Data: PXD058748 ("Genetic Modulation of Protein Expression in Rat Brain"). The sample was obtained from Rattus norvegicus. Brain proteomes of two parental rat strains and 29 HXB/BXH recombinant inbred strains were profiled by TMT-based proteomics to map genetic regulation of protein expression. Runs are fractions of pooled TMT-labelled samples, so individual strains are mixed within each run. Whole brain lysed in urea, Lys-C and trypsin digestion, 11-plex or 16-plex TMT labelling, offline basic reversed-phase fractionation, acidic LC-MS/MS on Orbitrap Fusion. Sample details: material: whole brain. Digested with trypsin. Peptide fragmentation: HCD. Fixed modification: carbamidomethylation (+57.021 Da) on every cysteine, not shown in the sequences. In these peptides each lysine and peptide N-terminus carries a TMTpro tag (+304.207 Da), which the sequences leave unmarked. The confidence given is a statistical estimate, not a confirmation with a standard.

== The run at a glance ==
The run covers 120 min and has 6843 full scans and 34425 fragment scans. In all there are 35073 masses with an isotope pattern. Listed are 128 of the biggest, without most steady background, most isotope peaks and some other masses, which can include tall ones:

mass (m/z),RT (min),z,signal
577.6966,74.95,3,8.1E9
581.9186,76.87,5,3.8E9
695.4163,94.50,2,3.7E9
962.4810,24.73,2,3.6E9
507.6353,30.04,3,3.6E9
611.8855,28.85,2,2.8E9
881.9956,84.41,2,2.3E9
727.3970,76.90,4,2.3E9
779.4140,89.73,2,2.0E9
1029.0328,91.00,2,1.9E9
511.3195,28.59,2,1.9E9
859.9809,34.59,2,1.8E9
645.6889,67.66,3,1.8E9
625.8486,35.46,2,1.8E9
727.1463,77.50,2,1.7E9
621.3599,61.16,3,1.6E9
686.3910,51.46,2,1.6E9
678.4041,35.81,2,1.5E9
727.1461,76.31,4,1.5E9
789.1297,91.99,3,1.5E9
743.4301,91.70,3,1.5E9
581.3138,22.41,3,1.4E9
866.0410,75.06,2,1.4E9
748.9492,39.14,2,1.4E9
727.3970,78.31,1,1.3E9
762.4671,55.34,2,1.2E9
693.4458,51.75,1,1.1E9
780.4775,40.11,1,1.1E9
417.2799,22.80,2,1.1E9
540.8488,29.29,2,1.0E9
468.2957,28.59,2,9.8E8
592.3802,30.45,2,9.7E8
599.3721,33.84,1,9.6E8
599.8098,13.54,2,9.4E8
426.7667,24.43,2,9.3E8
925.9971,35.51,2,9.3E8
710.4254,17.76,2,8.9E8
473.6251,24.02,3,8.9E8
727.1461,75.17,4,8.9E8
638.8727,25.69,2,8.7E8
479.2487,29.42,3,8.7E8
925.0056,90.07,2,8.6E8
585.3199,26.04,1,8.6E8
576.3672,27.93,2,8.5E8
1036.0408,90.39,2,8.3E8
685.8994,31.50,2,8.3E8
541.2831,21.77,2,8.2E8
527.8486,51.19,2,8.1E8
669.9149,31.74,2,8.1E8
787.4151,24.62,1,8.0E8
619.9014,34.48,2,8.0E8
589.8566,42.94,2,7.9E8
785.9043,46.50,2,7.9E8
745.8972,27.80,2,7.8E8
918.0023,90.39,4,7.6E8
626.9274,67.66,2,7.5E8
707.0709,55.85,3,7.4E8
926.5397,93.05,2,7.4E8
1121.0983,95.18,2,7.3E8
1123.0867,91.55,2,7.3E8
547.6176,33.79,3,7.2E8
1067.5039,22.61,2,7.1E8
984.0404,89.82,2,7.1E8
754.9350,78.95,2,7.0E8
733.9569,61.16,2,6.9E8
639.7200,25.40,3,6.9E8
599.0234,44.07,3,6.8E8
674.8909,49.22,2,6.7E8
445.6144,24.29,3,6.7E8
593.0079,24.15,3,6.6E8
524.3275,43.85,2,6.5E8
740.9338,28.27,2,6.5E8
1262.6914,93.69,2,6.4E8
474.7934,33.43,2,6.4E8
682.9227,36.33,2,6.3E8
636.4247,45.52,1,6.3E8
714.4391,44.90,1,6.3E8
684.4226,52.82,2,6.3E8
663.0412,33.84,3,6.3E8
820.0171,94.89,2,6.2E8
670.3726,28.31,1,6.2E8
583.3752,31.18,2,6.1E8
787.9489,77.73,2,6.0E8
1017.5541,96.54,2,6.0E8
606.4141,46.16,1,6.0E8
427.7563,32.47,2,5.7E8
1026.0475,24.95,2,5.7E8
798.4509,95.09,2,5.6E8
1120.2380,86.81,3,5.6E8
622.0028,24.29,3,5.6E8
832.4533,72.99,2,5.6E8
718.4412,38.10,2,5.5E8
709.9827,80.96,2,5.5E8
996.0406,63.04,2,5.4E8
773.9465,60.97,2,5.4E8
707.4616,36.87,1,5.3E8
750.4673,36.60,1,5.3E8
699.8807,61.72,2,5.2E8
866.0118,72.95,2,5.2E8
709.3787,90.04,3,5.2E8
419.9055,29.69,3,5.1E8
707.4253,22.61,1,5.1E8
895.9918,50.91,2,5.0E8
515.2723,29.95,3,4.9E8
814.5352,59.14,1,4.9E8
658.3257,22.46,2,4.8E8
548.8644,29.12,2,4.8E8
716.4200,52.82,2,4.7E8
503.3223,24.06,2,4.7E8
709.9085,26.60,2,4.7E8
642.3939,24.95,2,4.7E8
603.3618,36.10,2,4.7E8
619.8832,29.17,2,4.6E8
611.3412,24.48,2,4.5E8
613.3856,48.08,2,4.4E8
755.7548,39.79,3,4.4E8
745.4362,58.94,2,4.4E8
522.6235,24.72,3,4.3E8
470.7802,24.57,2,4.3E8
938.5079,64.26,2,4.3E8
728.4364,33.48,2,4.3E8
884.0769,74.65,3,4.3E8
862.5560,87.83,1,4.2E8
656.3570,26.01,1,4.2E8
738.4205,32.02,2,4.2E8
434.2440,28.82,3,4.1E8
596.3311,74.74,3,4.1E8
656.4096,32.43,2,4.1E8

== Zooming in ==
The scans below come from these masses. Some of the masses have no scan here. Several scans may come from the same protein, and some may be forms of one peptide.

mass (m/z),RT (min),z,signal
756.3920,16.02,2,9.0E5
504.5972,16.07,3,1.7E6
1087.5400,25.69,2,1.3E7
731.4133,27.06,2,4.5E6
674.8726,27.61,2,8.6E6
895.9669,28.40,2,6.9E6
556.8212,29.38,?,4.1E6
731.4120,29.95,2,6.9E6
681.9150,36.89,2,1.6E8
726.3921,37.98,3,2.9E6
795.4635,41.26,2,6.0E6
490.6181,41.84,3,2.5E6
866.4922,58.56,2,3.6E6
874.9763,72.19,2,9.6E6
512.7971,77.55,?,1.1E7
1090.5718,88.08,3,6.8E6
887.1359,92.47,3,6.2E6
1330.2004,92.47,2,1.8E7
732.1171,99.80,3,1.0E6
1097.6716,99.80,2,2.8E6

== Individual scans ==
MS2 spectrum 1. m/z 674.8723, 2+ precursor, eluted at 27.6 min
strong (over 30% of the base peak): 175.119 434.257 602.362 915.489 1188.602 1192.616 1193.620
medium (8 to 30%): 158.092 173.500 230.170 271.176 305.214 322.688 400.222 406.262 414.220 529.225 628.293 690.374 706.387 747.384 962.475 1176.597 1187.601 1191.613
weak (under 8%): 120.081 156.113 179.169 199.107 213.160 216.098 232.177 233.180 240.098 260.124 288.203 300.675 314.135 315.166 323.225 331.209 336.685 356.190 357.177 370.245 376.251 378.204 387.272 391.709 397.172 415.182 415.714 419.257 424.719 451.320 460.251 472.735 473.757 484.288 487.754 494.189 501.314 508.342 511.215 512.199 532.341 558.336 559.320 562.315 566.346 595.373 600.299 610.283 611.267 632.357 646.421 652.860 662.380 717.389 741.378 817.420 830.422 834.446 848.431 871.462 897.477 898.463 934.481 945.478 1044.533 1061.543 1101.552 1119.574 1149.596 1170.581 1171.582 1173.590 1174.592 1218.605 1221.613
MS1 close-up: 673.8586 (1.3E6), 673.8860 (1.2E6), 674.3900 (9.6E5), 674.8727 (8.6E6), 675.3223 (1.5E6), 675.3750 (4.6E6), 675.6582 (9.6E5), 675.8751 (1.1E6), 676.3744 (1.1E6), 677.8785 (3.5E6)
Possible identities:
- EPTDTNVLR (99%)
Assigned peaks: 602.362: y5 | 915.489: y8 | 434.257: b1 | 175.119: y1 | 747.384: b4 | 406.262: a1 | 305.214: intact tag | 962.475: b6 | 628.293: internal PTDTNV | 271.176: y2-NH3 | 158.092: y1-NH3 | 529.225: internal PTDTN | 314.135: internal PTD | 315.166: internal TNV | 632.357: b3 | 484.288: y4-NH3 | 717.389: y6 | 288.203: y2 | 848.431: b5 | 216.098: internal TN | 898.463: y8-NH3 | 387.272: y3 | 1061.543: b7 | 501.314: y4 | 415.182: internal PTDT | 830.422: b5-H2O | 370.245: y3-NH3 | 897.477: y8-H2O | 213.160: internal VL | 199.107: internal PT | 934.481: a6

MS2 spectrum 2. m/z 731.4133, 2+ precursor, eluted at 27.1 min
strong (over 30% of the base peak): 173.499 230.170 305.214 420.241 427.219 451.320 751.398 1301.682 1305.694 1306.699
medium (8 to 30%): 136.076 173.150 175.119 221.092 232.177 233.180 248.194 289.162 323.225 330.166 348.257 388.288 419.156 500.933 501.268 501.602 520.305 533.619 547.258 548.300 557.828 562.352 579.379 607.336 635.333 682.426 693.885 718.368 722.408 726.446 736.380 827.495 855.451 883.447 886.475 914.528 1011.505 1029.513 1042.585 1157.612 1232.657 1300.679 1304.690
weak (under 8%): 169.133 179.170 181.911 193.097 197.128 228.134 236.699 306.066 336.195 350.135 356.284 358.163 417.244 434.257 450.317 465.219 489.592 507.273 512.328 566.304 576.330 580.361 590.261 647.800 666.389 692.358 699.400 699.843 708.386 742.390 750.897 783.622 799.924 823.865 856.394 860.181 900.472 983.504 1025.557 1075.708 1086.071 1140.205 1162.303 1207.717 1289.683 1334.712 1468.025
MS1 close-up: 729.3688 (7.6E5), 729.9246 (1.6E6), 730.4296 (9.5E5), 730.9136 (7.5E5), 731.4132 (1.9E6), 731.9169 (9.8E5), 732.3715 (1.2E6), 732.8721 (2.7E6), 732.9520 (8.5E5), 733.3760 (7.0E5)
Possible identities:
- DQSTFQK (99%)
Assigned peaks: 451.320: y1 | 420.241: b1 | 305.214: intact tag | 1011.505: b6 | 736.380: b4 | 726.446: y3 | 579.379: y2 | 883.447: b5 | 827.495: y4 | 548.300: b2 | 520.305: a2 | 1042.585: y6 | 635.333: b3 | 855.451: a5 | 562.352: y2-NH3 | 718.368: b4-H2O | 914.528: y5 | 607.336: a3 | 722.408: precursor-H2O(2+) | 708.386: a4 | 1025.557: y6-NH3

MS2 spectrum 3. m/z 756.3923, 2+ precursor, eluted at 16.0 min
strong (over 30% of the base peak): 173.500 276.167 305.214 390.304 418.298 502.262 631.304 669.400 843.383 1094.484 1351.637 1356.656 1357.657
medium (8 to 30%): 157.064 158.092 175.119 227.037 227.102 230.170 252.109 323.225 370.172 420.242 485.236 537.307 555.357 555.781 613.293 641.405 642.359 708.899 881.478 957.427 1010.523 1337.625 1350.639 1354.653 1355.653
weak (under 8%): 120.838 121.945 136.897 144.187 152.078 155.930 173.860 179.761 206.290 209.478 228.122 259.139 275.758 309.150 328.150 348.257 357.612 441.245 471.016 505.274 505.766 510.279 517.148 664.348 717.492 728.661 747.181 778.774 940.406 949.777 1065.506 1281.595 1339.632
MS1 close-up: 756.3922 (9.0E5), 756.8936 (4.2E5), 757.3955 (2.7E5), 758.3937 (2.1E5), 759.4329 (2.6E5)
Possible identities:
- IHNPDEPETR (99%)
Assigned peaks: 631.304: y5 | 502.262: y4 | 276.167: y2 | 418.298: b1 | 669.400: b3 | 305.214: intact tag | 390.304: a1 | 843.383: y7 | 1094.484: y9 | 881.478: b5 | 555.357: b2 | 175.119: y1 | 485.236: y4-NH3 | 252.109: internal HN | 1010.523: b6 | 957.427: y8 | 641.405: a3 | 613.293: y5-H2O | 158.092: y1-NH3 | 227.102: internal EP | 940.406: y8-NH3 | 441.245: b5(2+) | 328.150: internal PET | 259.139: y2-NH3 | 505.766: b6(2+)

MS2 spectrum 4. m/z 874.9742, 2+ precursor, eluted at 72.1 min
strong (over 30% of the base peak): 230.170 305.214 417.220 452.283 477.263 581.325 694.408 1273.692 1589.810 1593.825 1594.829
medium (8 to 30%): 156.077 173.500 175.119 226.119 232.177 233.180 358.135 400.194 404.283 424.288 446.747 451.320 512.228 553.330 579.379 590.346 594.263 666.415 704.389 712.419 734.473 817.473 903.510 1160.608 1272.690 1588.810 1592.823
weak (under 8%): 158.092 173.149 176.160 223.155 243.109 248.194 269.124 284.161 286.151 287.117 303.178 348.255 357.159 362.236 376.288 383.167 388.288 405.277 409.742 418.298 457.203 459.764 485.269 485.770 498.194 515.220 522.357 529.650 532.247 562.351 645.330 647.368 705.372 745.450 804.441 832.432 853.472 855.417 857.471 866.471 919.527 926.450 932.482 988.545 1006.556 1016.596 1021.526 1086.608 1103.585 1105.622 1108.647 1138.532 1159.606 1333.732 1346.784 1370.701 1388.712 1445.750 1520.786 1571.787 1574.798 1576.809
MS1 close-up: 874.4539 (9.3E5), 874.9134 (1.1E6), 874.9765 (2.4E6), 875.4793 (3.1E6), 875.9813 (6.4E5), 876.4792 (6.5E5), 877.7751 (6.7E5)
Possible identities:
- GDIGGLTSVLDNQR (99%)
Assigned peaks: 417.220: y3 | 477.263: b2 | 305.214: intact tag | 175.119: y1 | 1272.690: y12 | 704.389: b5 | 400.194: y3-NH3 | 817.473: b6 | 358.135: internal DNQ | 590.346: b3 | 303.178: y2 | 286.151: y2-NH3 | 532.247: y4 | 362.236: b1 | 932.482: y8 | 866.471: precursor-NH3(2+) | 1159.606: y11 | 158.092: y1-NH3 | 647.368: b4 | 1370.701: y13-NH3 | 645.330: y5 | 1086.608: b9-H2O | 562.351: a3 | 515.220: y4-NH3

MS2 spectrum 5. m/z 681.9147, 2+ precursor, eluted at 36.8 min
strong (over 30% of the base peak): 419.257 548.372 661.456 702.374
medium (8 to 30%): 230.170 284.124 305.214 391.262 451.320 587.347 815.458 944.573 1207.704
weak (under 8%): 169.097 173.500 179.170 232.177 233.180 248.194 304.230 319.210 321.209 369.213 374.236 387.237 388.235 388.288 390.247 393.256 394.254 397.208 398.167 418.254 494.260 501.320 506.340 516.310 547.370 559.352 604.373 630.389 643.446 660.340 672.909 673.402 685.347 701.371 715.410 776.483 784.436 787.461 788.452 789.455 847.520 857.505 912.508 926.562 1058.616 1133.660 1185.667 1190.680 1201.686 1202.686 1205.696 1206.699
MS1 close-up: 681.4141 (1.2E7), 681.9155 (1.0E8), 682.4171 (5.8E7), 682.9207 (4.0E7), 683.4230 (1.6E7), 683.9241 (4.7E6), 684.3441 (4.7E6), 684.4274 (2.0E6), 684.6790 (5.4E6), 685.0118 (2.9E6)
Possible identities:
- NPADLPK (99%)
Assigned peaks: 548.372: y2 | 419.257: b1 | 702.374: b4 | 661.456: y3 | 944.573: y6 | 815.458: b5 | 451.320: y1 | 391.262: a1 | 305.214: intact tag | 284.124: internal PAD | 587.347: b3 | 776.483: y4 | 516.310: b2 | 559.352: a3 | 397.208: internal PADL | 673.402: precursor-NH3(2+) | 787.461: a5 | 847.520: y5 | 643.446: y3-H2O | 926.562: y6-H2O | 494.260: internal PADLP | 169.097: internal PA | 672.909: precursor-H2O(2+) | 685.347: b4-NH3 | 912.508: b6

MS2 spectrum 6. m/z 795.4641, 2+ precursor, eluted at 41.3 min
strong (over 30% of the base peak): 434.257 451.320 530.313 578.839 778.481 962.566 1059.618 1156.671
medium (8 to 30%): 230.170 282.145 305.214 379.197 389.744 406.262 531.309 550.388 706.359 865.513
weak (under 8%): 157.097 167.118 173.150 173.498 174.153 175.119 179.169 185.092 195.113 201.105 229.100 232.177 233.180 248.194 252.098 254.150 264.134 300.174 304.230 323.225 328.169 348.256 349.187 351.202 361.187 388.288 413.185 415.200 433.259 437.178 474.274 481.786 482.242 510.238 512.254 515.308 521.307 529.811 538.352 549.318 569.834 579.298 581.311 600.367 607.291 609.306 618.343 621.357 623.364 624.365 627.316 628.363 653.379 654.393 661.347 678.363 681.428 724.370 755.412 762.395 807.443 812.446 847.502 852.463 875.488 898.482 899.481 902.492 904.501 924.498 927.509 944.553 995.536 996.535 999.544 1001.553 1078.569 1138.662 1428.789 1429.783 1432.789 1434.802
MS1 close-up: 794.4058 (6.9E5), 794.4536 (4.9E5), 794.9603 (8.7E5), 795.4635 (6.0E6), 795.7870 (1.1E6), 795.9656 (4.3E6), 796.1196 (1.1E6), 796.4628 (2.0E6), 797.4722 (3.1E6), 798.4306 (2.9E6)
Possible identities:
- EPPPSPMVK (99%)
Assigned peaks: 434.257: b1 | 530.313: y7(2+) | 1156.671: y8 | 778.481: y4 | 451.320: y1 | 1059.618: y7 | 962.566: y6 | 578.839: y8(2+) | 406.262: a1 | 550.388: y2 | 305.214: intact tag | 531.309: b2 | 389.744: y4(2+) | 379.197: internal PPPS | 865.513: y5 | 282.145: internal PPS | 195.113: internal PP | 609.306: internal PPSPMV | 481.786: y6(2+) | 681.428: y3 | 607.291: internal PPPSPM | 433.259: y5(2+) | 229.100: internal PM | 167.118: internal PP-CO | 812.446: b5 | 264.134: internal PPS-H2O | 185.092: internal PS | 510.238: internal PPSPM | 328.169: internal PMV | 201.105: internal PM-CO | 944.553: y6-H2O | 600.367: a3 | 413.185: internal PSPM | 157.097: internal PS-CO | 628.363: b3 | 1138.662: y8-H2O | 512.254: internal PSPMV | 847.502: y5-H2O | 521.307: y7-H2O(2+) | 569.834: y8-H2O(2+) | 415.200: internal SPMV

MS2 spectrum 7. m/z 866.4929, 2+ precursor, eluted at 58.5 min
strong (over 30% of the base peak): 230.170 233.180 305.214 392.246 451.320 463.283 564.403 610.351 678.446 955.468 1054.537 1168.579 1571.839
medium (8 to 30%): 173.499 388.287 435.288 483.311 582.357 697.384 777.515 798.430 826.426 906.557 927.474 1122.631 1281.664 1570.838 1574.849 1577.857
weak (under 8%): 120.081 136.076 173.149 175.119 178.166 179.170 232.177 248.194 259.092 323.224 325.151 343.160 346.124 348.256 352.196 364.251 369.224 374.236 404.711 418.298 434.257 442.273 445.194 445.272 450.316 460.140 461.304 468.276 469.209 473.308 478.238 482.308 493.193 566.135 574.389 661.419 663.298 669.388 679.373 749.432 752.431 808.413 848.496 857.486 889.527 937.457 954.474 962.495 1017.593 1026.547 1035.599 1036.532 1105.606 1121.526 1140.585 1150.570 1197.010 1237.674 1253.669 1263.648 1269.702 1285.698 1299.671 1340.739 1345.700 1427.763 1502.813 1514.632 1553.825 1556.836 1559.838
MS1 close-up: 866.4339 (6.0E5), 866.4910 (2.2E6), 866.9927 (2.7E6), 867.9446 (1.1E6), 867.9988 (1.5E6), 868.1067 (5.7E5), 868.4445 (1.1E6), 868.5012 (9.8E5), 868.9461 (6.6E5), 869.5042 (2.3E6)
Possible identities:
- SAFSEEVNIK (99%)
Assigned peaks: 451.320: y1 | 955.468: b6 | 1168.579: b8 | 392.246: b1 | 678.446: y3 | 305.214: intact tag | 463.283: b2 | 1054.537: b7 | 564.403: y2 | 610.351: b3 | 826.426: b5 | 697.384: b4 | 1281.664: b9 | 777.515: y4 | 927.474: a6 | 906.557: y5 | 582.357: a3 | 1122.631: y7 | 435.288: a2 | 798.430: a5 | 364.251: a1 | 1140.585: a8 | 1035.599: y6 | 857.486: precursor-H2O(2+) | 346.124: internal SEE | 1253.669: a9 | 1269.702: y8 | 1340.739: y9 | 661.419: y3-NH3 | 1150.570: b8-H2O | 445.272: b2-H2O | 679.373: b4-H2O | 669.388: a4 | 808.413: b5-H2O | 937.457: b6-H2O | 1105.606: y7-NH3 | 1026.547: a7 | 1017.593: y6-H2O | 889.527: y5-NH3 | 493.193: internal FSEE | 259.092: internal EE | 120.081: imm. F | 325.151: internal EVN-H2O | 343.160: internal EVN | 1263.648: b9-H2O | 445.194: internal SEEV | 1036.532: b7-H2O

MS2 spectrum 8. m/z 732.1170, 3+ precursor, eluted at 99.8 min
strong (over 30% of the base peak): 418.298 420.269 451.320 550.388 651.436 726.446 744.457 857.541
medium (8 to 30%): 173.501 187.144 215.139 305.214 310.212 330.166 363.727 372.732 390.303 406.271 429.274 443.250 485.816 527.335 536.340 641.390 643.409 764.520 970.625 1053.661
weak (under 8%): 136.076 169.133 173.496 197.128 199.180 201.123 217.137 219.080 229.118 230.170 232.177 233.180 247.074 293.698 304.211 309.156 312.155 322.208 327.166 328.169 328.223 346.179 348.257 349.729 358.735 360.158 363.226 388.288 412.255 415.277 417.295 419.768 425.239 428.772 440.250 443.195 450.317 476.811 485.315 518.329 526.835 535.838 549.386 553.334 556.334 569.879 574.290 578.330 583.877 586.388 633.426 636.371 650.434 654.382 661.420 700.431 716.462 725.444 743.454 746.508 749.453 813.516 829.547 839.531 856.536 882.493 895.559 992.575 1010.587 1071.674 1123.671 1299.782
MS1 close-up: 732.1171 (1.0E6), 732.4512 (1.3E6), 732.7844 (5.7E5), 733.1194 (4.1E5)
Possible identities:
- IPAGTILTLDMLTVK (99%)
Assigned peaks: 451.320: y1 | 418.298: b1 | 744.457: b5 | 651.436: y3 | 550.388: y2 | 857.541: b6 | 726.446: precursor-NH3(3+) | 330.166: internal TLD | 215.139: internal TI | 764.520: y4 | 970.625: b7 | 643.409: b4 | 443.250: internal LTLD | 390.303: a1 | 310.212: internal TIL-H2O | 305.214: intact tag | 187.144: internal TI-CO | 1053.661: b8-H2O | 586.388: b3 | 1010.587: y6 | 839.531: b6-H2O | 197.128: internal TI-H2O | 219.080: internal DM-CO | 1299.782: b10 | 895.559: y5 | 328.169: internal MLT-H2O | 1071.674: b8 | 829.547: a6 | 440.250: internal PAGTI | 328.223: internal TIL | 327.166: internal PAGT | 229.118: internal LD | 553.334: y7-H2O(2+) | 360.158: internal LDM | 633.426: y3-H2O | 716.462: a5 | 746.508: y4-H2O | 992.575: y6-H2O | 247.074: internal DM | 312.155: internal TLD-H2O | 346.179: internal MLT | 1123.671: y7 | 201.123: internal TV

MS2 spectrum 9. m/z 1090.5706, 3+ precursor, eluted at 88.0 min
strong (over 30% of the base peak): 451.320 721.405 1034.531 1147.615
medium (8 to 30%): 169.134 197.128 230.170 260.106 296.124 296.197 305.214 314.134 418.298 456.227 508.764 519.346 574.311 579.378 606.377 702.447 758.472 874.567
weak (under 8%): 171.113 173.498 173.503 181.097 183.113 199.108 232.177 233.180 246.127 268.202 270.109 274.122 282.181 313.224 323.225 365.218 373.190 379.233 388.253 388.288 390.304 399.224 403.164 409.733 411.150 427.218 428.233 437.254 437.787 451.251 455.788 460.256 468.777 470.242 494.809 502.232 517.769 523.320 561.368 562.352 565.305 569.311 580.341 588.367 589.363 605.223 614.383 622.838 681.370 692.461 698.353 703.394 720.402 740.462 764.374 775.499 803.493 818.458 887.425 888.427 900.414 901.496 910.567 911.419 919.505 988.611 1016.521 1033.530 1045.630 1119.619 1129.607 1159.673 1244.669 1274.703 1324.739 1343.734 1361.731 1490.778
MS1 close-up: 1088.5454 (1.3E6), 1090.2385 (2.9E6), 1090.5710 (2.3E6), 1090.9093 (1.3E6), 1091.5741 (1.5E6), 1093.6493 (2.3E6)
Possible identities:
- LTSDPTDIPVVCLESDNGNVM(+15.99)IQK (99%)
Assigned peaks: 721.405: b4 | 1034.531: b7 | 451.320: y1 | 1147.615: b8 | 197.128: internal PV | 418.298: b1 | 314.134: internal DPT | 169.134: internal PV-CO | 305.214: intact tag | 296.197: internal PVV | 296.124: internal DPT-H2O | 579.378: y2 | 519.346: b2 | 606.377: b3 | 456.227: internal PVVC | 874.567: y5-CH4SO | 260.106: internal VC | 390.304: a1 | 403.164: internal CLE | 692.461: y3 | 775.499: y4-CH4SO | 274.122: internal CL | 1045.630: y7-CH4SO | 919.505: b6 | 246.127: internal CL-CO | 181.097: internal PT-H2O | 569.311: internal PVVCL | 562.352: y2-NH3 | 988.611: y6-CH4SO | 1119.619: a8 | 1361.731: y10-CH4SO | 1343.734: b10 | 1159.673: y8-CH4SO | 427.218: internal PTDI | 373.190: internal VCL | 703.394: b4-H2O | 1016.521: b7-H2O | 1274.703: y9-CH4SO | 698.353: internal PVVCLE | 588.367: b3-H2O | 1244.669: b9 | 199.108: internal PT | 561.368: y2-H2O | 502.232: internal VCLE | 1490.778: y11-CH4SO | 818.458: b5 | 1129.607: b8-H2O | 901.496: b6-H2O | 171.113: internal PT-CO

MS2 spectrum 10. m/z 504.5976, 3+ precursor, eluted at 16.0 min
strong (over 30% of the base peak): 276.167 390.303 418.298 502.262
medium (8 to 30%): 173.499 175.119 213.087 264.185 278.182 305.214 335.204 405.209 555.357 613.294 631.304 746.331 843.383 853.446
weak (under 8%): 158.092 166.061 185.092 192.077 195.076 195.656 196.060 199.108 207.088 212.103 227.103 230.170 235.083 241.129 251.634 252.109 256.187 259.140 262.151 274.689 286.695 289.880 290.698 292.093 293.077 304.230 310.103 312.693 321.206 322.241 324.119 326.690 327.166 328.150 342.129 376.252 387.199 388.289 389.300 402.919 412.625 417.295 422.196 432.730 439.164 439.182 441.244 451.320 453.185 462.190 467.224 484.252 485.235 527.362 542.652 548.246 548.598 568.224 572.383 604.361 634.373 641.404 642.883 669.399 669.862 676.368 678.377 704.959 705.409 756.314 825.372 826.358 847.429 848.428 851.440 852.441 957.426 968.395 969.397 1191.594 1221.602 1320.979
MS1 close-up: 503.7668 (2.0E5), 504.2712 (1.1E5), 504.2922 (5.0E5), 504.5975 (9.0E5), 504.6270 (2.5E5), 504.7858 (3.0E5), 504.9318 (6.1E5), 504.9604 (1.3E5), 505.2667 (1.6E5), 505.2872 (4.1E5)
Same neutral mass as scan 3, at another charge and at about the same time. Shared peaks include scan 3's b3, b5(2+), y1, y2, y4, y5, y7 and y8.
Possible identities:
- IHNPDEPETR (99%)
Assigned peaks: 418.298: b1 | 502.262: y4 | 276.167: y2 | 390.303: a1 | 278.182: b2(2+) | 631.304: y5 | 175.119: y1 | 843.383: y7 | 305.214: intact tag | 555.357: b2 | 335.204: b3(2+) | 746.331: y6 | 405.209: y3 | 213.087: internal PD | 613.294: y5-H2O | 669.399: b3 | 252.109: internal HN | 485.235: y4-NH3 | 342.129: internal PDE | 227.103: internal EP | 259.140: y2-NH3 | 185.092: internal PD-CO | 158.092: y1-NH3 | 527.362: a2 | 957.426: y8 | 422.196: y7(2+) | 328.150: internal PET | 199.108: internal EP-CO | 387.199: y3-H2O | 251.634: y4(2+) | 641.404: a3 | 439.182: internal PDEP | 568.224: internal PDEPE | 825.372: y7-H2O | 432.730: b5-NH3(2+) | 826.358: y7-NH3 | 212.103: internal NP | 324.119: internal PDE-H2O | 484.252: y4-H2O | 441.244: b5(2+) | 326.690: b3-NH3(2+)

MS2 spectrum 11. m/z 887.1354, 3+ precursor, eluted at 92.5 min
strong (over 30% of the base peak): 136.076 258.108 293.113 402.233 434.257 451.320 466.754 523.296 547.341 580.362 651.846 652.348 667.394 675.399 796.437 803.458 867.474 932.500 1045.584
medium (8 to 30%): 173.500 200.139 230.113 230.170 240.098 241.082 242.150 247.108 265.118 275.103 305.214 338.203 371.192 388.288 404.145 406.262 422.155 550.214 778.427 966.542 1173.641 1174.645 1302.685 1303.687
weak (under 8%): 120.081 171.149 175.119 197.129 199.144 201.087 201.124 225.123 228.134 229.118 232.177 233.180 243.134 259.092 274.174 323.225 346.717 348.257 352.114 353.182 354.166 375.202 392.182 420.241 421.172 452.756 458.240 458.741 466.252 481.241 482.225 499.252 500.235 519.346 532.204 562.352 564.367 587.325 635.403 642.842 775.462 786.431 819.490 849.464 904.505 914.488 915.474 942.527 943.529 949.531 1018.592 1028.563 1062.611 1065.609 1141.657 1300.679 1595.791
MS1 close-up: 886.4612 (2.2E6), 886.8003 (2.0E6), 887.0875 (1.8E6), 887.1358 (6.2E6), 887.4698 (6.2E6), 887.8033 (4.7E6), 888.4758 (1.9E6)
Possible identities:
- ELQQELQEYEVVAESEK (99%)
Assigned peaks: 451.320: y1 | 932.500: b5 | 675.399: b3 | 258.108: internal QE | 667.394: y3 | 1045.584: b6 | 867.474: y5 | 434.257: b1 | 547.341: b2 | 293.113: internal EY | 580.362: y2 | 136.076: imm. Y | 803.458: b4 | 796.437: y4 | 242.150: internal LQ | 371.192: internal QEL | 966.542: y6 | 305.214: intact tag | 1174.645: b7 iso1 | 1173.641: b7 | 265.118: internal EY-CO | 240.098: internal QE-H2O | 1303.687: b8 iso1 | 1302.685: b8 | 275.103: internal EY-H2O | 404.145: internal EYE-H2O | 406.262: a1 | 230.113: internal QE-CO | 422.155: internal EYE | 778.427: y4-H2O | 550.214: internal QEYE | 229.118: internal EV | 353.182: internal QEL-H2O | 562.352: y2-H2O | 199.144: internal VV | 392.182: internal YEV | 421.172: internal QEY | 904.505: a5 | 171.149: internal VV-CO | 225.123: internal EL-H2O | 519.346: a2 | 1065.609: y7 | 915.474: b5-NH3 | 1028.563: b6-NH3 | 201.087: internal AE | 201.124: internal EV-CO | 775.462: a4 | 786.431: b4-NH3 | 849.464: y5-H2O | 499.252: internal LQQE | 500.235: internal ELQE | 914.488: b5-H2O | 243.134: internal EL

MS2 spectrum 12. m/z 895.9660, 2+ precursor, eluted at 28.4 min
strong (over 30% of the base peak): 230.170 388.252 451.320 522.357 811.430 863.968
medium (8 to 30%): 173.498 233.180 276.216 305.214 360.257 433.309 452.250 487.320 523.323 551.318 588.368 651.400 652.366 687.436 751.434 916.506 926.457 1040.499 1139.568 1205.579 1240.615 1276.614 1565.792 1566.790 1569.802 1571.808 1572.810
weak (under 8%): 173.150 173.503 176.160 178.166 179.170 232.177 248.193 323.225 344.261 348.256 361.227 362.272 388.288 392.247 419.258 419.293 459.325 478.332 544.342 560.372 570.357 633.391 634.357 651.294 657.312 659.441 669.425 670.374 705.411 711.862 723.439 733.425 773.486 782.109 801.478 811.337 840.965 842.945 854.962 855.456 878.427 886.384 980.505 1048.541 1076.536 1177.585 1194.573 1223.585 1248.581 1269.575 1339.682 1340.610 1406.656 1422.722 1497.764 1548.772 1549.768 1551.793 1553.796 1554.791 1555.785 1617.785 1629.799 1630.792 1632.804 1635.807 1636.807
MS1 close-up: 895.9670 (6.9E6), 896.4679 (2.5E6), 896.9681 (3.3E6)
Possible identities:
- M(+15.99)VTVNDCEAK (99%)
Assigned peaks: 863.968: precursor-CH4SO(2+) | 451.320: y1 | 811.430: y4 | 522.357: y2 | 452.250: b1 | 433.309: y1-H2O | 305.214: intact tag | 588.368: b3-CH4SO | 487.320: b2-CH4SO | 1040.499: y6 | 916.506: b6-CH4SO | 1139.568: y7 | 687.436: b4-CH4SO | 1240.615: y8 | 652.366: b3 | 926.457: y5 | 551.318: b2 | 1205.579: b8-CH4SO | 651.400: y3 | 523.323: a2 | 751.434: b4 | 1276.614: b9-CH4SO | 801.478: b5-CH4SO | 1339.682: y9 | 1076.536: b7-CH4SO | 980.505: b6 | 733.425: b4-H2O | 723.439: a4 | 1269.575: b8 | 1340.610: b9 | 1223.585: y8-NH3 | 633.391: y3-H2O | 634.357: b3-H2O

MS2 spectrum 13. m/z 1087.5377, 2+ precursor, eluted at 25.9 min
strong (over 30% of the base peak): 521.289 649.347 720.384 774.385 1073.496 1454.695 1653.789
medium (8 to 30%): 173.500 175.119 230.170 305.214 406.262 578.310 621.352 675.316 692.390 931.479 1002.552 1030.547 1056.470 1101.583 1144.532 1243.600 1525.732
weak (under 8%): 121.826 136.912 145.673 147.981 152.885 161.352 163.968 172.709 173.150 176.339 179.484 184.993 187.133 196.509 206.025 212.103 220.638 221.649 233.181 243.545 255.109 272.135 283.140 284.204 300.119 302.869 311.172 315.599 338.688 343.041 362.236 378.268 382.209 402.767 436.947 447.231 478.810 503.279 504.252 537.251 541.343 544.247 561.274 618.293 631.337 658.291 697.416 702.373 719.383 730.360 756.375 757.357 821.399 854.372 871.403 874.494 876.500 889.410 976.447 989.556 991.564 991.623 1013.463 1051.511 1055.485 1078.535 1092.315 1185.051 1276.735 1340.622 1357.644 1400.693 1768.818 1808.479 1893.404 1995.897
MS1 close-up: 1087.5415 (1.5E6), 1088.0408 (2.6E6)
Possible identities:
- TDGAAPNVAPSDVGGGGGTNR (99%)
Assigned peaks: 720.384: b5 | 774.385: y9 | 649.347: b4 | 1073.496: y12 | 521.289: b2 | 1454.695: y16 | 1653.789: y19 | 1144.532: y13 | 621.352: a4 | 931.479: b7 | 1030.547: b8 | 578.310: b3 | 692.390: a5 | 675.316: y8 | 1525.732: y17 | 175.119: y1 | 406.262: b1 | 305.214: intact tag | 1101.583: b9 | 1243.600: y14 | 1056.470: y12-NH3 | 1002.552: a8 | 212.103: internal PN | 378.268: a1 | 561.274: y6 | 382.209: internal APNV | 504.252: y5 | 311.172: internal PNV | 1357.644: y15 | 757.357: y9-NH3 | 889.410: y10 | 1078.535: precursor-H2O(2+) | 658.291: y8-NH3 | 618.293: y7 | 300.119: internal PSD | 756.375: y9-H2O | 272.135: y2-NH3 | 631.337: b4-H2O | 447.231: y4 | 1055.485: y12-H2O | 1768.818: y20 | 1400.693: b12 | 1340.622: y15-NH3 | 503.279: b2-H2O | 544.247: y6-NH3 | 702.373: b5-H2O | 537.251: y12(2+) | 976.447: y11 | 871.403: y10-H2O | 283.140: internal APN

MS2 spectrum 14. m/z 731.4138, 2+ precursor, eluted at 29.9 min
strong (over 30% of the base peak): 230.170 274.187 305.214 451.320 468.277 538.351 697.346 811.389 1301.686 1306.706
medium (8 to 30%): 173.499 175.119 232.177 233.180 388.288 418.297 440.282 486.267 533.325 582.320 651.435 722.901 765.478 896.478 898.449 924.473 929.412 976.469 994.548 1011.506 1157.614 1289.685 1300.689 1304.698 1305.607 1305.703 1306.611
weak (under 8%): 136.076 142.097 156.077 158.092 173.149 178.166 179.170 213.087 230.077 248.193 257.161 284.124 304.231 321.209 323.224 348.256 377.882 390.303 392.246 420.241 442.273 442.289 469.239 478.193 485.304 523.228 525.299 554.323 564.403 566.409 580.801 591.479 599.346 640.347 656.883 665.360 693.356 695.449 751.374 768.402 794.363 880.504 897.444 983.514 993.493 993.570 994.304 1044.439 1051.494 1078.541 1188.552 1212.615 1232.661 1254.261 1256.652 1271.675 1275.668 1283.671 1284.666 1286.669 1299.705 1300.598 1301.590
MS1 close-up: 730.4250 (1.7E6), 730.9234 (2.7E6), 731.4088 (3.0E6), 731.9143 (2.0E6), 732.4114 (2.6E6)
Possible identities:
- YNDNLSK (99%)
Assigned peaks: 451.320: y1 | 538.351: y2 | 305.214: intact tag | 697.346: b3 | 468.277: b1 | 811.389: b4 | 440.282: a1 | 924.473: b5 | 765.478: y4 | 896.478: a5 | 651.435: y3 | 1011.506: b6 | 582.320: b2 | 722.901: precursor-NH3(2+) | 994.548: y6 | 993.493: b6-H2O | 136.076: imm. Y | 983.514: a6 | 554.323: a2 | 880.504: y5 | 794.363: b4-NH3

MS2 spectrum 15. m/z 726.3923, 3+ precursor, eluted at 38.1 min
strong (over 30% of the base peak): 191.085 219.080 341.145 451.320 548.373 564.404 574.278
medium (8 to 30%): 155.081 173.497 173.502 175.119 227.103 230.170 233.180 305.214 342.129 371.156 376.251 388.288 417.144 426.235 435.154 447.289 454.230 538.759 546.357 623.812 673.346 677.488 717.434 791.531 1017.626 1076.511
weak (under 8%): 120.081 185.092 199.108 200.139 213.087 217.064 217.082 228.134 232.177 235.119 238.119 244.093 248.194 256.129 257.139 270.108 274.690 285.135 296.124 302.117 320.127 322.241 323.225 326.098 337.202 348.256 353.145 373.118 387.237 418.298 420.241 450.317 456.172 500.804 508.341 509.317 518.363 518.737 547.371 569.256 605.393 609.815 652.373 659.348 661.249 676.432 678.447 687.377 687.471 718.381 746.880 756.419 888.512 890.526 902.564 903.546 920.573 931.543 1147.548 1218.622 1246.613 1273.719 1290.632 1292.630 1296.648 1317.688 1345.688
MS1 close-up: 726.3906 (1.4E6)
Possible identities:
- RENPCDAVVFHPK (90%)
Assigned peaks: 451.320: y1 | 548.373: y2 | 341.145: internal ENP | 574.278: b7(2+) | 538.759: b6(2+) | 623.812: b8(2+) | 305.214: intact tag | 673.346: b9(2+) | 1076.511: b6 | 120.081: imm. F | 1218.622: a8 | 1317.688: a9 | 1147.548: b7 | 746.880: b10(2+) | 1246.613: b8 | 274.690: y2(2+) | 373.118: internal PCD | 1345.688: b9 | 687.377: b3-NH3

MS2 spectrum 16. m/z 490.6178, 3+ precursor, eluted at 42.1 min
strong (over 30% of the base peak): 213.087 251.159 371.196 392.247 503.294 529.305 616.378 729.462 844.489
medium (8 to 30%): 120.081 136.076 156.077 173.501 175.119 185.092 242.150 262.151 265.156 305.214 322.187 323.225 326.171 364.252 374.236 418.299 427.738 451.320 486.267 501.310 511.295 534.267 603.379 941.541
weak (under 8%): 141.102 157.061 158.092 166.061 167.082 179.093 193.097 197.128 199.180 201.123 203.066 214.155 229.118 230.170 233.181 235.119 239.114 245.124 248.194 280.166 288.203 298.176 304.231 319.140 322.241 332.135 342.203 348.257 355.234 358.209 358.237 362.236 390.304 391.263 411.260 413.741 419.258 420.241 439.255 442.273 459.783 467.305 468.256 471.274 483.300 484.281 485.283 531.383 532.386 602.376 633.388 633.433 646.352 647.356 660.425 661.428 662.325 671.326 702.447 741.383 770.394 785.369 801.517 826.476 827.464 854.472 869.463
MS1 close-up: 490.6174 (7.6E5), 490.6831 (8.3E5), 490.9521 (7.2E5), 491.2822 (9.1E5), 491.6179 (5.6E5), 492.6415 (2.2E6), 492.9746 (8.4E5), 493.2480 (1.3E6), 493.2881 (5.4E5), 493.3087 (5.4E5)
Possible identities:
- SHPDLLQLSR (99%)
Assigned peaks: 392.247: b1 | 371.196: b4(2+) | 213.087: internal PD | 529.305: b2 | 729.462: y6 | 844.489: y7 | 616.378: y5 | 503.294: y4 | 501.310: a2 | 941.541: y8 | 175.119: y1 | 326.171: internal PDL | 305.214: intact tag | 185.092: internal PD-CO | 364.252: a1 | 511.295: b2-H2O | 427.738: b5(2+) | 242.150: internal LQ | 262.151: y2 | 486.267: y4-NH3 | 265.156: b2(2+) | 485.283: y4-H2O | 245.124: y2-NH3 | 355.234: internal LLQ | 413.741: y7-H2O(2+) | 201.123: internal LS | 158.092: y1-NH3 | 358.209: y3-NH3 | 229.118: internal DL | 471.274: y8(2+) | 235.119: internal HP | 827.464: y7-NH3 | 342.203: internal DLL | 854.472: b5 | 439.255: internal PDLL | 214.155: internal LQ-CO | 484.281: b6(2+) | 741.383: b4 | 826.476: y7-H2O

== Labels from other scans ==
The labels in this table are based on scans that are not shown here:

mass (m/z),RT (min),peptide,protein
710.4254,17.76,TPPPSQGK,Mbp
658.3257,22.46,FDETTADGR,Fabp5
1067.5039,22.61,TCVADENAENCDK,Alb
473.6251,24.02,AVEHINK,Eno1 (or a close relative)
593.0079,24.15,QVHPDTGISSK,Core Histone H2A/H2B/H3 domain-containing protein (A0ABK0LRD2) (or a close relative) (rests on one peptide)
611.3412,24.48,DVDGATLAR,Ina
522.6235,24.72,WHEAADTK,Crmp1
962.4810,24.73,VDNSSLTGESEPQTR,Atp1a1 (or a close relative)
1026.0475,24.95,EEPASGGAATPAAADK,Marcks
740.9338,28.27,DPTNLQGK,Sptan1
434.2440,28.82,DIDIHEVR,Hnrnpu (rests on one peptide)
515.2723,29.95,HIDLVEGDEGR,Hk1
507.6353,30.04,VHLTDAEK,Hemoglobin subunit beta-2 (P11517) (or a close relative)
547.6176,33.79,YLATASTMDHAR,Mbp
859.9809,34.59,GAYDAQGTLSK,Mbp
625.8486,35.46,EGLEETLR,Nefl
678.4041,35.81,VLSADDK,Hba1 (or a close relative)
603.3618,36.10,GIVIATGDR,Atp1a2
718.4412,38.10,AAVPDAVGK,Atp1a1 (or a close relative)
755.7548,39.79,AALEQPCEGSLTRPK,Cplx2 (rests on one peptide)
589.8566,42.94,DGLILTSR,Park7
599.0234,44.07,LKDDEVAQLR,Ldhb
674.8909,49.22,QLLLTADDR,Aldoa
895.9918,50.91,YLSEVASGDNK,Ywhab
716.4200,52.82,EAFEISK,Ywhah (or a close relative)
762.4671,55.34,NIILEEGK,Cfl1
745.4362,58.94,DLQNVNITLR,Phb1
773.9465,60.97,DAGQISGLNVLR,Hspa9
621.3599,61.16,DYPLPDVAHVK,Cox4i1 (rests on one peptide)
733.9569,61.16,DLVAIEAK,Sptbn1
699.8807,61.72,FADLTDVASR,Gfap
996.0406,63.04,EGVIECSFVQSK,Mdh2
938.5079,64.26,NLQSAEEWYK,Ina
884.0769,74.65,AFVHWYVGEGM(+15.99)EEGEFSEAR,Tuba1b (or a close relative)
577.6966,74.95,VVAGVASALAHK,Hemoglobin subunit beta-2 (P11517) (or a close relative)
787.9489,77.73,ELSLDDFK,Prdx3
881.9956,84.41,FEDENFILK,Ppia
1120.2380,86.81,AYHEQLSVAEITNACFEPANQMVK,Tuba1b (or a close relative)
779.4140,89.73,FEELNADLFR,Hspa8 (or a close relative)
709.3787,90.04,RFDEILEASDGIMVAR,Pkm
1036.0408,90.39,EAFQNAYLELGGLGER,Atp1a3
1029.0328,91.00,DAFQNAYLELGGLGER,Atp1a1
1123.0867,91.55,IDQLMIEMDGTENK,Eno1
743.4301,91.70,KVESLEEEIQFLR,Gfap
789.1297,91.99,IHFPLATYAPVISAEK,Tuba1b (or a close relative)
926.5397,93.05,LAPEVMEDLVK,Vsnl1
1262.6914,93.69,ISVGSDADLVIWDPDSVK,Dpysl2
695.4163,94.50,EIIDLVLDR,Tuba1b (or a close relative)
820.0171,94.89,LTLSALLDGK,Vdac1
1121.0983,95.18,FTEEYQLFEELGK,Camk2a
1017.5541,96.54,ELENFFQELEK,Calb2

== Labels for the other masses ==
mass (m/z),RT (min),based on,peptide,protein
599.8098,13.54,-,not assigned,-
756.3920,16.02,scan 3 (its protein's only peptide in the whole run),IHNPDEPETR,C2cd5 (rests on one peptide)
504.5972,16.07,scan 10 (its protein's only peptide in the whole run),IHNPDEPETR,C2cd5 (rests on one peptide)
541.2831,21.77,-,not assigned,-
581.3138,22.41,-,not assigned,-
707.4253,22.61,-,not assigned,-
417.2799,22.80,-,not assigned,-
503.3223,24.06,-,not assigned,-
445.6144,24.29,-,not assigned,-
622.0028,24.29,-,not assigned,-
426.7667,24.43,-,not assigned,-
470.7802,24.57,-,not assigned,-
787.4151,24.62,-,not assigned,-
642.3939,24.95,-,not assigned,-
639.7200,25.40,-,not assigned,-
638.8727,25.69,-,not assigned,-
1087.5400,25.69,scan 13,TDGAAPNVAPSDVGGGGGTNR,Cntn1
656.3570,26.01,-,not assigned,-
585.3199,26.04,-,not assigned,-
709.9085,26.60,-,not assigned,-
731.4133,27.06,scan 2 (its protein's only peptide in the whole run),DQSTFQK,Tbrg4 (rests on one peptide)
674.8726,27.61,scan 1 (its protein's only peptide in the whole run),EPTDTNVLR,Ttc9b (rests on one peptide)
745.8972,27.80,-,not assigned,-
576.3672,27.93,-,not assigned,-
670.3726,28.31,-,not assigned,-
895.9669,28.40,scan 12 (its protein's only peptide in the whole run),M(+15.99)VTVNDCEAK,Slc6a11 (rests on one peptide)
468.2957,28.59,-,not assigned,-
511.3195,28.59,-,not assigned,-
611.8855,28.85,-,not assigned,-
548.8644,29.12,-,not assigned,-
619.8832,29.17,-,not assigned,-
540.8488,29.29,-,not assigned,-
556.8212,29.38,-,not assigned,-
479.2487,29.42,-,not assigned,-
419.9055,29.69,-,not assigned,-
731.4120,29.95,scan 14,YNDNLSK,Cit
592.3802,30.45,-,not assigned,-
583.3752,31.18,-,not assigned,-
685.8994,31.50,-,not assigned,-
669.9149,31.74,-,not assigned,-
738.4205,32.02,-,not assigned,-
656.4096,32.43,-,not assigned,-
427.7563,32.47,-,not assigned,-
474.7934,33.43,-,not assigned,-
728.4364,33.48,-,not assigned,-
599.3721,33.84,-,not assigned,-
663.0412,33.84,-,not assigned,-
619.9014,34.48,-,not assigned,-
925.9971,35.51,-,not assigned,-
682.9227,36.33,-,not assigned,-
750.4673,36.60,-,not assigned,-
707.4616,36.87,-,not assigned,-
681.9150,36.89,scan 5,NPADLPK,Eef2
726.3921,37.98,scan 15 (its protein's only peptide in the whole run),RENPCDAVVFHPK,Hmbs (rests on one peptide)
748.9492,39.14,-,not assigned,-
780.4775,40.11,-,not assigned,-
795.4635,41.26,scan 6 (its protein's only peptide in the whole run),EPPPSPMVK,Agap2 (rests on one peptide)
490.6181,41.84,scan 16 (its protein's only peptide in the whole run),SHPDLLQLSR,Inf2 (rests on one peptide)
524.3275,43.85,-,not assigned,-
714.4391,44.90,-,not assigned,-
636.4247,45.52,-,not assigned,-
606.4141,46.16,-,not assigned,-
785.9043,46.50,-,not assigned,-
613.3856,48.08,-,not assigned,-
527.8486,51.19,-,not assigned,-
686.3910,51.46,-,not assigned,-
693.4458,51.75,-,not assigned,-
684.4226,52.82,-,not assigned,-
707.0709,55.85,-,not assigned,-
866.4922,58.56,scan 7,SAFSEEVNIK,Flot2
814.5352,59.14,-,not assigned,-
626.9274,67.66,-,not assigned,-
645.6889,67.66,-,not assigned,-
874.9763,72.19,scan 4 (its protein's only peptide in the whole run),GDIGGLTSVLDNQR,Cacna1e (rests on one peptide)
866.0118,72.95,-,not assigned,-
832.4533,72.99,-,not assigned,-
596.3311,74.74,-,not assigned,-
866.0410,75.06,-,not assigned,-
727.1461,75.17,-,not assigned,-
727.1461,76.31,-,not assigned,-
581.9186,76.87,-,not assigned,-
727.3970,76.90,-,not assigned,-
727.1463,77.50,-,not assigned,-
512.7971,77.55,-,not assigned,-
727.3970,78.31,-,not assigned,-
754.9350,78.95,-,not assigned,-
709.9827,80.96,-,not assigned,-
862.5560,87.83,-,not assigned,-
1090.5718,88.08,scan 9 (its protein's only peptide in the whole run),LTSDPTDIPVVCLESDNGNVM(+15.99)IQK,Lamtor5 (rests on one peptide)
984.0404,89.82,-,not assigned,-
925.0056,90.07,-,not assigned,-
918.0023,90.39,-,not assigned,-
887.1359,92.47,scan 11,ELQQELQEYEVVAESEK,Syap1
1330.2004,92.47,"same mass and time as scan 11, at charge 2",ELQQELQEYEVVAESEK,Syap1
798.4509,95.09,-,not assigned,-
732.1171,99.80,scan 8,IPAGTILTLDMLTVK,Nans
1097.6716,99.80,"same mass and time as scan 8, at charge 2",IPAGTILTLDMLTVK,Nans